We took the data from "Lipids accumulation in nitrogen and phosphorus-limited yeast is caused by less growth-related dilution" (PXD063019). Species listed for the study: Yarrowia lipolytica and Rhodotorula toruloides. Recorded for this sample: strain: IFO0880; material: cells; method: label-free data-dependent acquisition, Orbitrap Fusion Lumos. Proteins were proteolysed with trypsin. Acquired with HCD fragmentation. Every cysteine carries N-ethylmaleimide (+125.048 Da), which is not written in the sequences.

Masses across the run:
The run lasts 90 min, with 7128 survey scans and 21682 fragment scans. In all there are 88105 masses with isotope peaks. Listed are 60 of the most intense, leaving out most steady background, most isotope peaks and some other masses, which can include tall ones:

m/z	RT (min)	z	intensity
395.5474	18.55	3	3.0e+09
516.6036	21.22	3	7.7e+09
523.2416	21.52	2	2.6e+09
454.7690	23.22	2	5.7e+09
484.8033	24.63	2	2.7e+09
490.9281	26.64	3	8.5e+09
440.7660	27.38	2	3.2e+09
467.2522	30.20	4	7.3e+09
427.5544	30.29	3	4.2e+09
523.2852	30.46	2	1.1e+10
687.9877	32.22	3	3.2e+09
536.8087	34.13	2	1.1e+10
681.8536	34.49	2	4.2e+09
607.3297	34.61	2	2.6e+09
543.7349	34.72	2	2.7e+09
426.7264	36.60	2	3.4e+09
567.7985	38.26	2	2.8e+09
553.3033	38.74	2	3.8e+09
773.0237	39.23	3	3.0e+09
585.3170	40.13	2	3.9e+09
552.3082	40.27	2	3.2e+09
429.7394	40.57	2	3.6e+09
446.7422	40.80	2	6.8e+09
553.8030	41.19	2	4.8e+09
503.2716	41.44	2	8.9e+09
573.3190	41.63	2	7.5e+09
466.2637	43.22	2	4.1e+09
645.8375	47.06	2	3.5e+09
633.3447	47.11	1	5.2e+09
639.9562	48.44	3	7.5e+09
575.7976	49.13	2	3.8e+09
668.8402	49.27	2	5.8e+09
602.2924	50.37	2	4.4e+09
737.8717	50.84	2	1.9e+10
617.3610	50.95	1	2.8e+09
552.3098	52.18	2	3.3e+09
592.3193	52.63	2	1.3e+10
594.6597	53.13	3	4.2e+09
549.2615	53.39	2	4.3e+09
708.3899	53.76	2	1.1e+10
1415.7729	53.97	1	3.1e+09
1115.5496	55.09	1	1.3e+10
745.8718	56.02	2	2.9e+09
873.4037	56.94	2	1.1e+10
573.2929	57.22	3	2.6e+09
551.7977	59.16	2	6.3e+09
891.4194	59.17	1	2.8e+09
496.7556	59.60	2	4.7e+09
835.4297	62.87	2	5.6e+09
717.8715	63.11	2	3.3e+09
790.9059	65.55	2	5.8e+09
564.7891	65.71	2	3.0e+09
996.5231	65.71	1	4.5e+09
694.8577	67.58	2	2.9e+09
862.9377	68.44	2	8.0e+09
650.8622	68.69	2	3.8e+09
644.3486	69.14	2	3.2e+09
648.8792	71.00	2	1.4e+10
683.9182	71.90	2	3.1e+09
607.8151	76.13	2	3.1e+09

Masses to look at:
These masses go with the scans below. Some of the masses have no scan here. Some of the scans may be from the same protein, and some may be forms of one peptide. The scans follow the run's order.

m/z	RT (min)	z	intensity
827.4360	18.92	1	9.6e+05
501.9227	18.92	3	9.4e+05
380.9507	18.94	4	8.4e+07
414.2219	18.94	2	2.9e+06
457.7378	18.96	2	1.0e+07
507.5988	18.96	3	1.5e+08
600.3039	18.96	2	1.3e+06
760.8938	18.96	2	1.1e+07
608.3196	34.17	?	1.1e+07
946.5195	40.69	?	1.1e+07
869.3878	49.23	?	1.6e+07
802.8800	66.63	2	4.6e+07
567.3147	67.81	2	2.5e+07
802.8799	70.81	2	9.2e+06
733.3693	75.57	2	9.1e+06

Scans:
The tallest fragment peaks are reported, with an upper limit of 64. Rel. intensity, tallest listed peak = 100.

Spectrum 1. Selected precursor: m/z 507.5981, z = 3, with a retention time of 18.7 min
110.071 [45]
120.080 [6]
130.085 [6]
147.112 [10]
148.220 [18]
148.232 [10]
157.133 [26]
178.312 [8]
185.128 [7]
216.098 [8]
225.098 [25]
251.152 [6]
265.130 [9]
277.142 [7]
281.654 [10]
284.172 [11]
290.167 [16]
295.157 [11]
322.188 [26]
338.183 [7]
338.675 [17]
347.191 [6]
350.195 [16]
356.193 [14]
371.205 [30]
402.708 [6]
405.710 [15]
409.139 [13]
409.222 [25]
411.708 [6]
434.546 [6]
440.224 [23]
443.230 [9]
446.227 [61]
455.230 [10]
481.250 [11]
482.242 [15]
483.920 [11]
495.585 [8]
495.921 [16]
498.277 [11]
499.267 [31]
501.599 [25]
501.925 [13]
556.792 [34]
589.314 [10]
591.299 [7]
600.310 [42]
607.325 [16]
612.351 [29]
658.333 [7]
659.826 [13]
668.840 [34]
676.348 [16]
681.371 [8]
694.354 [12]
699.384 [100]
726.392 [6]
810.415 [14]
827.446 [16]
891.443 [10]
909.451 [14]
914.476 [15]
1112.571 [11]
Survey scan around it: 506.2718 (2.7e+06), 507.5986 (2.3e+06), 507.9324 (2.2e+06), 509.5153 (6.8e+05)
Match: ALHSPTSQSLQSHK (confidence 0.99)
Protein: FGENESH: predicted gene_2.115 protein (FGENESH: predicted gene_2.115, A0A0K3C992)
Assignments: 110.071 = Imm-H; 130.085 = y1-NH3; 147.112 = y1; 157.133 = a2; 185.128 = b2; 216.098 = internal SQ; 225.098 = internal HS; 251.152 = internal LH; 284.172 = y2; 295.157 = b6-H2O 2+; 322.188 = b3; 338.183 = internal LHS; 338.675 = b7-H2O 2+; 350.195 = y6 2+; 371.205 = y3; 402.708 = b8-H2O 2+; 405.710 = y7-NH3 2+; 409.222 = b4; 411.708 = b8 2+; 446.227 = b9-H2O 2+; 455.230 = b9 2+; 481.250 = y4-H2O; 482.242 = y4-NH3; 483.920 = y13 3+; 499.267 = y4; 501.599 = precursor-H2O 3+; 501.925 = precursor-NH3 3+; 556.792 = y10 2+; 589.314 = b6-H2O; 591.299 = y11-H2O 2+; 600.310 = y11 2+; 607.325 = b6; 612.351 = y5; 659.826 = y12-H2O 2+; 668.840 = y12 2+; 676.348 = b7-H2O; 681.371 = y6-H2O; 694.354 = b7; 699.384 = y6; 810.415 = y7-NH3; 827.446 = y7; 891.443 = b9-H2O; 909.451 = b9; 914.476 = y8; 1112.571 = y10

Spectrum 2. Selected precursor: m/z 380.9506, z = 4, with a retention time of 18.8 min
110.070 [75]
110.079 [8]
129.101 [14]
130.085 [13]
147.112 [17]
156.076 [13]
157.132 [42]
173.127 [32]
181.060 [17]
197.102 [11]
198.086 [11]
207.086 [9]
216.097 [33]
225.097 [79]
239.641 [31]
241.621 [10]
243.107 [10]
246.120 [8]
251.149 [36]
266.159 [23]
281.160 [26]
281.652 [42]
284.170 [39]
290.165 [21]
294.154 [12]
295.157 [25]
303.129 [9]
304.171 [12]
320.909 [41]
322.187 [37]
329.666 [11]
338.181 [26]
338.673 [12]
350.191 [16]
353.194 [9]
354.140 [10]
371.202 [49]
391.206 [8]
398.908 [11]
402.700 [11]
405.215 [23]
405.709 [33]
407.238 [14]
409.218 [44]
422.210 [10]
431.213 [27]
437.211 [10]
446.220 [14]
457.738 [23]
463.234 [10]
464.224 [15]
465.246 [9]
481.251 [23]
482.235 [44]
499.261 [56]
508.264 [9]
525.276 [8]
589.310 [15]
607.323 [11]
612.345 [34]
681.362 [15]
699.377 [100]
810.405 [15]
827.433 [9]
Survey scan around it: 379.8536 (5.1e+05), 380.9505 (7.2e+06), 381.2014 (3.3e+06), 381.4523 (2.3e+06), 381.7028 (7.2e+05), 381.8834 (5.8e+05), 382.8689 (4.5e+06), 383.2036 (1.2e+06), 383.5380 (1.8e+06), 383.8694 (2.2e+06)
The same neutral mass as scan 1, at another charge and at about the same time. Shared peaks include that scan's y1, y2, y3, y4, y5, y6, y6 2+ and y7.
Match: ALHSPTSQSLQSHK (confidence 0.99)
Protein: FGENESH: predicted gene_2.115 protein (FGENESH: predicted gene_2.115, A0A0K3C992)
Assignments: 110.070 = Imm-H; 129.101 = y1-H2O; 130.085 = y1-NH3; 147.112 = y1; 157.132 = a2; 197.102 = internal HS-CO; 198.086 = internal SQ-H2O; 207.086 = internal HS-H2O; 216.097 = internal SQ; 225.097 = internal HS; 241.621 = y4-NH3 2+; 251.149 = internal LH; 266.159 = y2-H2O; 284.170 = y2; 295.157 = b6-H2O 2+; 303.129 = internal SQS; 322.187 = b3; 338.181 = internal LHS; 338.673 = b7-H2O 2+; 350.191 = y6 2+; 353.194 = y3-H2O; 371.202 = y3; 391.206 = b4-H2O; 402.700 = b8-H2O 2+; 405.215 = y7-H2O 2+; 405.709 = y7-NH3 2+; 409.218 = b4; 446.220 = y12 3+; 457.738 = y8 2+; 481.251 = y4-H2O; 482.235 = y4-NH3; 499.261 = y4; 508.264 = y9 2+; 589.310 = b6-H2O; 607.323 = b6; 612.345 = y5; 681.362 = y6-H2O; 699.377 = y6; 810.405 = y7-NH3; 827.433 = y7

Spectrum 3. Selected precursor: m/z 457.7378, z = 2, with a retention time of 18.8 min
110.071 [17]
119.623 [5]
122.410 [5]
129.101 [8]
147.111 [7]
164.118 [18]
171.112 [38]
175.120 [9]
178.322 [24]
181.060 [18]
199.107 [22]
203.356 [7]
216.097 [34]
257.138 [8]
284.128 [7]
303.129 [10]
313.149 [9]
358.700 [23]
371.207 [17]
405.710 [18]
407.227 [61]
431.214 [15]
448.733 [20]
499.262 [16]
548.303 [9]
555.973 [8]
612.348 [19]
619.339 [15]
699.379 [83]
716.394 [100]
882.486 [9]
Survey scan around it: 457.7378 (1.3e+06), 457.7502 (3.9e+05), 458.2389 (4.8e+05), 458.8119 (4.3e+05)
Compared with scan 1, this peptide measures about 606.31 Da lighter. The two peak together, so the shorter may have broken off the longer in the ion source. Shared peaks include that scan's y1, y3, y4, y5 and y6.
Match: SQSLQSHK (confidence 0.99)
Protein: FGENESH: predicted gene_2.115 protein (FGENESH: predicted gene_2.115, A0A0K3C992)
Assignments: 110.071 = Imm-H; 129.101 = y1-H2O; 147.111 = y1; 216.097 = b2; 303.129 = b3; 371.207 = y3; 405.710 = y7-NH3 2+; 448.733 = precursor-H2O 2+; 499.262 = y4; 612.348 = y5; 699.379 = y6

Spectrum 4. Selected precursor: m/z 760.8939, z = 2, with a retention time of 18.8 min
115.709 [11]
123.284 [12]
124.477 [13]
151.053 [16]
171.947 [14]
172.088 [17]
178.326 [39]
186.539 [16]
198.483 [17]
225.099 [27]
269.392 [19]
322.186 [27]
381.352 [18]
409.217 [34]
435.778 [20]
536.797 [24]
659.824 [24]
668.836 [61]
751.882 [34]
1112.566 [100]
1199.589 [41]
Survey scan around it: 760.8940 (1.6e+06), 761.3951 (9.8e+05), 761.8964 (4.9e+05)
The same neutral mass as scan 1, in a different charge state and at about the same time. Recurring here: that scan's b3, b4, y10 and y12 2+.
Match: ALHSPTSQSLQSHK (confidence 0.60)
Protein: FGENESH: predicted gene_2.115 protein (FGENESH: predicted gene_2.115, A0A0K3C992), if the peptide is right
Assignments: 225.099 = internal HS; 322.186 = b3; 409.217 = b4; 659.824 = y12-H2O 2+; 668.836 = y12 2+; 751.882 = precursor-H2O 2+; 1112.566 = y10; 1199.589 = y11

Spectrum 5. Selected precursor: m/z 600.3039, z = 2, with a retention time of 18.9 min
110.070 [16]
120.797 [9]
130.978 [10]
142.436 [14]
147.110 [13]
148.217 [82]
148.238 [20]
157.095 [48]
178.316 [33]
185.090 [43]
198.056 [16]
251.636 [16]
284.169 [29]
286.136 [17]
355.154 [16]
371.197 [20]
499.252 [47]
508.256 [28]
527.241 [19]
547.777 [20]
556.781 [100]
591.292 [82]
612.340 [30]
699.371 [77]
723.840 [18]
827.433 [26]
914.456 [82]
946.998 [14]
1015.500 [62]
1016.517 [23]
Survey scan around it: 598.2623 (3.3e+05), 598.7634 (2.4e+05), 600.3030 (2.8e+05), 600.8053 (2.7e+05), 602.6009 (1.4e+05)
Against scan 3, this peptide measures about 285.13 Da heavier. The two peak together, so the shorter may have broken off the longer in the ion source. The peaks in common include scan 3's y1, y5 and y6.
Match: SPTSQSLQSHK (confidence 0.99)
Protein: FGENESH: predicted gene_2.115 protein (FGENESH: predicted gene_2.115, A0A0K3C992)
Assignments: 110.070 = Imm-H; 147.110 = y1; 157.095 = a2; 185.090 = b2; 284.169 = y2; 286.136 = b3; 355.154 = b4-H2O; 371.197 = y3; 499.252 = y9-H2O 2+; 508.256 = y9 2+; 527.241 = b10 2+; 547.777 = y10-H2O 2+; 556.781 = y10 2+; 591.292 = precursor-H2O 2+; 612.340 = y5; 699.371 = y6; 827.433 = y7; 914.456 = y8; 1015.500 = y9

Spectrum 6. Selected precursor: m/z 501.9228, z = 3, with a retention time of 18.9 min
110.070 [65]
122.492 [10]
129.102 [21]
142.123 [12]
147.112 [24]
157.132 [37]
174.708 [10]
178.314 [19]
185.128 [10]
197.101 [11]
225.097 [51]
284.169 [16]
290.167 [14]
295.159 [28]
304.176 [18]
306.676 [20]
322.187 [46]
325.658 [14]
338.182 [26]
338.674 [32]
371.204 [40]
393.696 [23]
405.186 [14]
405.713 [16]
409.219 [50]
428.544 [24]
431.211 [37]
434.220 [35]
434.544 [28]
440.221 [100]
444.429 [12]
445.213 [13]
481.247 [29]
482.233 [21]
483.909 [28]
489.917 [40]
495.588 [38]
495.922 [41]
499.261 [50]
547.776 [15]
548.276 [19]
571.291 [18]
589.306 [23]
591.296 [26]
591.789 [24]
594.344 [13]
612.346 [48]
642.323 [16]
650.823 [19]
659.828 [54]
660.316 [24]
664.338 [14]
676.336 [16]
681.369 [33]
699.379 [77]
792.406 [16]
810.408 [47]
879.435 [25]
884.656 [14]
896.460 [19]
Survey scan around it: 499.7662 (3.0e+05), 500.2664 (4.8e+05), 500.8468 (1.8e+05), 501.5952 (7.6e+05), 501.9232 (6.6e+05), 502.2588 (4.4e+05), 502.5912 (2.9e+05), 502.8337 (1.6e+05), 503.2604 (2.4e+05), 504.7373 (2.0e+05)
Compared with scan 1, the neutral mass is about 17.03 Da lighter. Recurring here: scan 1's b3, b4, y1, y2, y3, y4, y5 and y6. Moved by the same mass, divided by the ion's charge: that scan's y7 to 810.408, y10 2+ to 548.276, y11 2+ to 591.789, y12 2+ to 660.316.
Match: ALHSPTSQ(-nh3)SLQSHK (confidence 0.75)
Protein: FGENESH: predicted gene_2.115 protein (FGENESH: predicted gene_2.115, A0A0K3C992), if the peptide is right
Assignments: 110.070 = Imm-H; 129.102 = y1-H2O; 147.112 = y1; 157.132 = a2; 185.128 = b2; 197.101 = internal HS-CO; 225.097 = internal HS; 284.169 = y2; 295.159 = b6-H2O 2+; 304.176 = b3-H2O; 306.676 = y5 2+; 322.187 = b3; 338.182 = internal LHS; 338.674 = b7-H2O 2+; 371.204 = y3; 405.713 = y7 2+; 409.219 = b4; 440.221 = y8-H2O 2+; 481.247 = y4-H2O; 482.233 = y4-NH3; 495.922 = precursor-H2O 3+; 499.261 = y4; 548.276 = y10 2+; 589.306 = b6-H2O; 591.789 = y11 2+; 594.344 = y5-H2O; 612.346 = y5; 660.316 = y12 2+; 676.336 = b7-H2O; 681.369 = y6-H2O; 699.379 = y6; 792.406 = y7-H2O; 810.408 = y7; 879.435 = y8-H2O

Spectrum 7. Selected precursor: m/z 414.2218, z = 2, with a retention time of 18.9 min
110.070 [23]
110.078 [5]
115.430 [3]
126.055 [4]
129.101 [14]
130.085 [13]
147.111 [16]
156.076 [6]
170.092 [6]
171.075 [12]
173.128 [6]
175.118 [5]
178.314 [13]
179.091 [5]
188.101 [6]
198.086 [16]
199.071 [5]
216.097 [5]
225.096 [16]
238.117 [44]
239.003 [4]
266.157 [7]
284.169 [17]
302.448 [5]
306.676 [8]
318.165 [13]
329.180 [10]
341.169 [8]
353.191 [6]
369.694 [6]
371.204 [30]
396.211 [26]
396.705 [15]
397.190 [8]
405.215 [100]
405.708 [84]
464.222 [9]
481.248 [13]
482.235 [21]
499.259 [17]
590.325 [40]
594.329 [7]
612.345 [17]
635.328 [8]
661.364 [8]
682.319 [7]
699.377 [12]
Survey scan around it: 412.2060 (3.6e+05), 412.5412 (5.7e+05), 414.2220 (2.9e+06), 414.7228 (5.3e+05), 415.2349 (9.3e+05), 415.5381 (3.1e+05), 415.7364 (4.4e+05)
Against scan 3, the neutral mass is about 87.03 Da lighter. The two peak together, so the shorter may have broken off the longer in the ion source. Recurring here: scan 3's y1, y3, y4, y5 and y6. Shifted by that mass: scan 3's b3 to 216.097 (b2 here).
Match: QSLQSHK (confidence 0.99)
Protein: FGENESH: predicted gene_2.115 protein (FGENESH: predicted gene_2.115, A0A0K3C992)
Assignments: 110.070 = Imm-H; 129.101 = y1-H2O; 130.085 = y1-NH3; 147.111 = y1; 188.101 = a2; 198.086 = b2-H2O; 199.071 = b2-NH3; 216.097 = b2; 225.096 = internal SH; 284.169 = y2; 306.676 = y5 2+; 329.180 = b3; 341.169 = b6 2+; 353.191 = y3-H2O; 371.204 = y3; 405.215 = precursor-H2O 2+; 405.708 = precursor-NH3 2+; 481.248 = y4-H2O; 482.235 = y4-NH3; 499.259 = y4; 594.329 = y5-H2O; 612.345 = y5; 699.377 = y6

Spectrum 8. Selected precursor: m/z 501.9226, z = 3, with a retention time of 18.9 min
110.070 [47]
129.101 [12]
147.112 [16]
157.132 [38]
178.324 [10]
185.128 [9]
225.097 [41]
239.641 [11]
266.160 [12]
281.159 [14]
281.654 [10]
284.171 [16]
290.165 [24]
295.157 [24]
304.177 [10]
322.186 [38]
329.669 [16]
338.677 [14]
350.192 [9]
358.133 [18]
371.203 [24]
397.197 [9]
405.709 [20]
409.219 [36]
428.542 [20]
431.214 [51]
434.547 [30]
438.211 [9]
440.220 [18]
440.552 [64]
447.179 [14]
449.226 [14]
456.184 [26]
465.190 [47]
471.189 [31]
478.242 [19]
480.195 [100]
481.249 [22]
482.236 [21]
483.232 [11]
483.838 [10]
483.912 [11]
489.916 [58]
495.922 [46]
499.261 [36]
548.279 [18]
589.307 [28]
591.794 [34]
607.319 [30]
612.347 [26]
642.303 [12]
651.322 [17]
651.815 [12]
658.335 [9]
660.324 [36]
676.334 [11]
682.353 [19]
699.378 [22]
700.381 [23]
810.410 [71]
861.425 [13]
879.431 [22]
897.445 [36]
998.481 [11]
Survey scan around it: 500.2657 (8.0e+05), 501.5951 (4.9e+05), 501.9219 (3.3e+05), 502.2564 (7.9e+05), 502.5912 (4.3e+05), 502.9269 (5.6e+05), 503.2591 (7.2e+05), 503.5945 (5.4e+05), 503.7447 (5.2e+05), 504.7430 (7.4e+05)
Compared with scan 1, the neutral mass is about 17.03 Da lighter. Recurring here: that scan's b6, y1, y2, y3, y4, y5, y6 and y6 2+. Moved by the same mass, divided by the ion's charge: scan 1's y7 to 810.410, y8 to 897.445, y10 2+ to 548.279, y11 2+ to 591.794, y12 2+ to 660.324.
Match: ALHSPTSQ(-nh3)SLQSHK (confidence 0.75)
Protein: FGENESH: predicted gene_2.115 protein (FGENESH: predicted gene_2.115, A0A0K3C992), if the peptide is right
Assignments: 110.070 = Imm-H; 129.101 = y1-H2O; 147.112 = y1; 157.132 = a2; 185.128 = b2; 225.097 = internal HS; 266.160 = y2-H2O; 284.171 = y2; 295.157 = b6-H2O 2+; 304.177 = b3-H2O; 322.186 = b3; 338.677 = b7-H2O 2+; 350.192 = y6 2+; 371.203 = y3; 397.197 = y7-NH3 2+; 405.709 = y7 2+; 409.219 = b4; 440.220 = y8-H2O 2+; 440.552 = y12 3+; 449.226 = y8 2+; 478.242 = y13 3+; 481.249 = y4-H2O; 482.236 = y4-NH3; 495.922 = precursor-H2O 3+; 499.261 = y4; 548.279 = y10 2+; 589.307 = b6-H2O; 591.794 = y11 2+; 607.319 = b6; 612.347 = y5; 651.322 = y12-H2O 2+; 651.815 = y12-NH3 2+; 660.324 = y12 2+; 676.334 = b7-H2O; 682.353 = y6-NH3; 699.378 = y6; 810.410 = y7; 879.431 = y8-H2O; 897.445 = y8; 998.481 = y9

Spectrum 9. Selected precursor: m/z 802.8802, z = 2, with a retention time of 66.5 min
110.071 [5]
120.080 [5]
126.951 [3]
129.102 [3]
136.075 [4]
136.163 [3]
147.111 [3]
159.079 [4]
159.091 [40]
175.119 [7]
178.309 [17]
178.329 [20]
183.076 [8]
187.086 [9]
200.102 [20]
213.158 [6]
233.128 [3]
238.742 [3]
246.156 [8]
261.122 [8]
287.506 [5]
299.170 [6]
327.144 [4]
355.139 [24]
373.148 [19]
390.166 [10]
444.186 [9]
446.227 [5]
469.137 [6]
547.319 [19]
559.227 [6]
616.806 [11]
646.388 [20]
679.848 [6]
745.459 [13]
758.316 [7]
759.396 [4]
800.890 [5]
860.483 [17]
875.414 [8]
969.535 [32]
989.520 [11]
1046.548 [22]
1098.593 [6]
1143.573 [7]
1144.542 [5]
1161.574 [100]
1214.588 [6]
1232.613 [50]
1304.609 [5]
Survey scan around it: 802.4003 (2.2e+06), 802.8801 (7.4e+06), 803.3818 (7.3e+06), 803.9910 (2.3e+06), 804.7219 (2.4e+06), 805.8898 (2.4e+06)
Match: EGWADGEDVVSTIAR (confidence 0.99)
Protein: MICOS complex subunit MIC60 (Rt10032_c29g6867, A0A511KR48)
Assignments: 159.079 = a2; 159.091 = Imm-W; 175.119 = y1; 246.156 = y2; 355.139 = b3-H2O; 373.148 = b3; 444.186 = b4; 547.319 = y5; 616.806 = y12 2+; 646.388 = y6; 745.459 = y7; 860.483 = y8; 989.520 = y9; 1046.548 = y10; 1143.573 = y11-H2O; 1144.542 = y11-NH3; 1161.574 = y11; 1232.613 = y12

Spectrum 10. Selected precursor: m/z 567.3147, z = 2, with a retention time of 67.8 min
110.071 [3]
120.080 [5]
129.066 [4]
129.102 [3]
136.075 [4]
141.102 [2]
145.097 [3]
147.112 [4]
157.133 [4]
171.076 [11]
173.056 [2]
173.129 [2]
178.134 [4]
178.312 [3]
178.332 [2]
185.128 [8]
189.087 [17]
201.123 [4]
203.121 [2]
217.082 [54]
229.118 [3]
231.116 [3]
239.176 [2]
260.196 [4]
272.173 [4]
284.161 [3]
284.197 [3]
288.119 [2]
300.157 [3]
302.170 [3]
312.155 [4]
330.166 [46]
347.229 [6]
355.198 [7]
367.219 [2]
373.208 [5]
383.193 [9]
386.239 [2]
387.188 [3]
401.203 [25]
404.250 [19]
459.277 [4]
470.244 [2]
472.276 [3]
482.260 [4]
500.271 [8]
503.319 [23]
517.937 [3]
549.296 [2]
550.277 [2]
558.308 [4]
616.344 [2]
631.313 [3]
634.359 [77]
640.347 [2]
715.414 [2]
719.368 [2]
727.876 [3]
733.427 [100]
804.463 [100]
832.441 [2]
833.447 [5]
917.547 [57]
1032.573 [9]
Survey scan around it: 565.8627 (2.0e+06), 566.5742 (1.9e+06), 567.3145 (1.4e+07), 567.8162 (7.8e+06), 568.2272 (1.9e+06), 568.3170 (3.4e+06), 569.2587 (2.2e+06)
Match: TDLAVMVGSLK (confidence 0.99)
Protein: Thiamine diphosphate-binding fold (AAT19DRAFT_15791, A0A2T0A4U6)
Assignments: 129.102 = y1-H2O; 147.112 = y1; 157.133 = internal LA-CO; 173.129 = internal SL-CO; 185.128 = internal LA; 189.087 = a2; 201.123 = internal SL; 203.121 = internal VM-CO; 217.082 = b2; 229.118 = internal DL; 231.116 = internal VM; 260.196 = y2; 284.197 = internal LAV; 300.157 = internal DLA; 302.170 = a3; 312.155 = b3-H2O; 330.166 = b3; 347.229 = y3; 367.219 = y7 2+; 373.208 = a4; 383.193 = b4-H2O; 386.239 = y4-H2O; 401.203 = b4; 404.250 = y4; 459.277 = y9 2+; 472.276 = a5; 482.260 = b5-H2O; 500.271 = b5; 503.319 = y5; 558.308 = precursor-H2O 2+; 616.344 = y6-H2O; 631.313 = b6; 634.359 = y6; 715.414 = y7-H2O; 733.427 = y7; 804.463 = y8; 917.547 = y9; 1032.573 = y10

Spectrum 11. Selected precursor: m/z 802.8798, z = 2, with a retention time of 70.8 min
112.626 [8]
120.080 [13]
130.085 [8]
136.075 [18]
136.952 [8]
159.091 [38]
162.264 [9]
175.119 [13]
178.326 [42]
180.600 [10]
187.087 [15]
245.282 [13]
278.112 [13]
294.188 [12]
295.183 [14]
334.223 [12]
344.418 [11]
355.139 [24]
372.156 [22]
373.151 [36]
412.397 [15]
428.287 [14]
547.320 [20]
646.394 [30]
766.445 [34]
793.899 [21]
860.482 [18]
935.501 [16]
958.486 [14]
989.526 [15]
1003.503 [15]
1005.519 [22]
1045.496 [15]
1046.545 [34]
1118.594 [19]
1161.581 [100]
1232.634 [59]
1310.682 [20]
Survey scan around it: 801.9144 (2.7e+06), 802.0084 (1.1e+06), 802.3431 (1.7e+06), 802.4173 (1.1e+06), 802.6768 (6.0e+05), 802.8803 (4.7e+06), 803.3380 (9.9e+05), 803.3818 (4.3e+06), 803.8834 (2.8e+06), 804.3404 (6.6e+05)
Same precursor as scan 9, but 4 min later. The peaks in common include that scan's b3, y1, y5, y6, y8, y9, y10 and y11.
Match: EGWADGEDVVSTIAR (confidence 0.99)
Protein: MICOS complex subunit MIC60 (Rt10032_c29g6867, A0A511KR48)
Assignments: 159.091 = Imm-W; 175.119 = y1; 355.139 = b3-H2O; 373.151 = b3; 547.320 = y5; 646.394 = y6; 860.482 = y8; 989.526 = y9; 1046.545 = y10; 1161.581 = y11

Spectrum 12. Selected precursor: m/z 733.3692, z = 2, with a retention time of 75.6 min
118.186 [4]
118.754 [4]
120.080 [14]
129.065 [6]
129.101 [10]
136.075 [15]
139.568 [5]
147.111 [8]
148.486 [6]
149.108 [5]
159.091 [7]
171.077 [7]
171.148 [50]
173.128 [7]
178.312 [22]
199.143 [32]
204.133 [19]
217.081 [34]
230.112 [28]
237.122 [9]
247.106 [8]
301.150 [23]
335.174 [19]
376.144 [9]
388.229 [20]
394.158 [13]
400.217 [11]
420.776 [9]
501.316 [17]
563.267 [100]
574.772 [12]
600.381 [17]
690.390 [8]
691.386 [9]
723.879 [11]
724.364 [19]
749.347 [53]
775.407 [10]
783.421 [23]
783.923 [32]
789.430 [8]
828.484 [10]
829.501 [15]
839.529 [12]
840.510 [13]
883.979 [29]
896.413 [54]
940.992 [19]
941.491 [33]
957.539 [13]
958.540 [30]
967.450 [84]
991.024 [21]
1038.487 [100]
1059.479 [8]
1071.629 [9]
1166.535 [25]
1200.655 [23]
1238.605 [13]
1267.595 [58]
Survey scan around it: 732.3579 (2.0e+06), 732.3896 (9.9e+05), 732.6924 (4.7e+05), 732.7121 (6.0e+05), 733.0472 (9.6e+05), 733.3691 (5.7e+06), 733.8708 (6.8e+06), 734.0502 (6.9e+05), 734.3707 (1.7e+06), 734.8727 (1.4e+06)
Match: VVTQAAFWPMMGK (confidence 0.99)
Protein: Thiamine diphosphate-binding fold (AAT19DRAFT_15791, A0A2T0A4U6)
Assignments: 120.080 = Imm-F; 129.101 = y1-H2O; 147.111 = y1; 159.091 = Imm-W; 171.148 = a2; 199.143 = b2; 204.133 = y2; 230.112 = internal TQ; 301.150 = internal TQA; 335.174 = y3; 400.217 = internal VTQA; 563.267 = y5; 724.364 = precursor-H2O 2+; 749.347 = y6; 896.413 = y7; 967.450 = y8; 1038.487 = y9; 1166.535 = y10; 1267.595 = y11
Likely also present: YTEIEDIVIGGRV, 2+, precursor 732.39. Ions: 388.229 = y4; 394.158 = b3; 501.316 = y5; 600.381 = y6; 957.539 = y9

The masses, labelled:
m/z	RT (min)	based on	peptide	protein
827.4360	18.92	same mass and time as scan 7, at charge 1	QSLQSHK	FGENESH: predicted gene_2.115 protein (A0A0K3C992)
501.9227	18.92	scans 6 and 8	ALHSPTSQ(-nh3)SLQSHK (uncertain)	FGENESH: predicted gene_2.115 protein (A0A0K3C992), if the peptide is right
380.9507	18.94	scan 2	ALHSPTSQSLQSHK	FGENESH: predicted gene_2.115 protein (A0A0K3C992)
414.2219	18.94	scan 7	QSLQSHK	FGENESH: predicted gene_2.115 protein (A0A0K3C992)
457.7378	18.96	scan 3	SQSLQSHK	FGENESH: predicted gene_2.115 protein (A0A0K3C992)
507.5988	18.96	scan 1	ALHSPTSQSLQSHK	FGENESH: predicted gene_2.115 protein (A0A0K3C992)
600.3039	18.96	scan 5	SPTSQSLQSHK	FGENESH: predicted gene_2.115 protein (A0A0K3C992)
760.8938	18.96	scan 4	ALHSPTSQSLQSHK (uncertain)	FGENESH: predicted gene_2.115 protein (A0A0K3C992), if the peptide is right
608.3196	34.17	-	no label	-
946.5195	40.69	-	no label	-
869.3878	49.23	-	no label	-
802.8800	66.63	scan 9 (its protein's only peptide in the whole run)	EGWADGEDVVSTIAR	MICOS complex subunit MIC60 (A0A511KR48) (rests on one peptide)
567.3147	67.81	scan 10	TDLAVMVGSLK	Thiamine diphosphate-binding fold (A0A2T0A4U6)
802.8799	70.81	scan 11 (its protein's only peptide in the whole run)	EGWADGEDVVSTIAR	MICOS complex subunit MIC60 (A0A511KR48) (rests on one peptide)
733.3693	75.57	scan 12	VVTQAAFWPMMGK	Thiamine diphosphate-binding fold (A0A2T0A4U6)

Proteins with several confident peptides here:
- Scans 1, 2, 3, 5 and 7: 4 peptides of FGENESH: predicted gene_2.115 protein (FGENESH: predicted gene_2.115, A0A0K3C992). These scans cover residues 141-154 of its 1024 residues. Scans 4, 6 and 8 may belong here too.
- Scans 10 and 12: 2 peptides of Thiamine diphosphate-binding fold (AAT19DRAFT_15791, A0A2T0A4U6). These scans cover residues 397-407 and 482-494 of its 684 residues.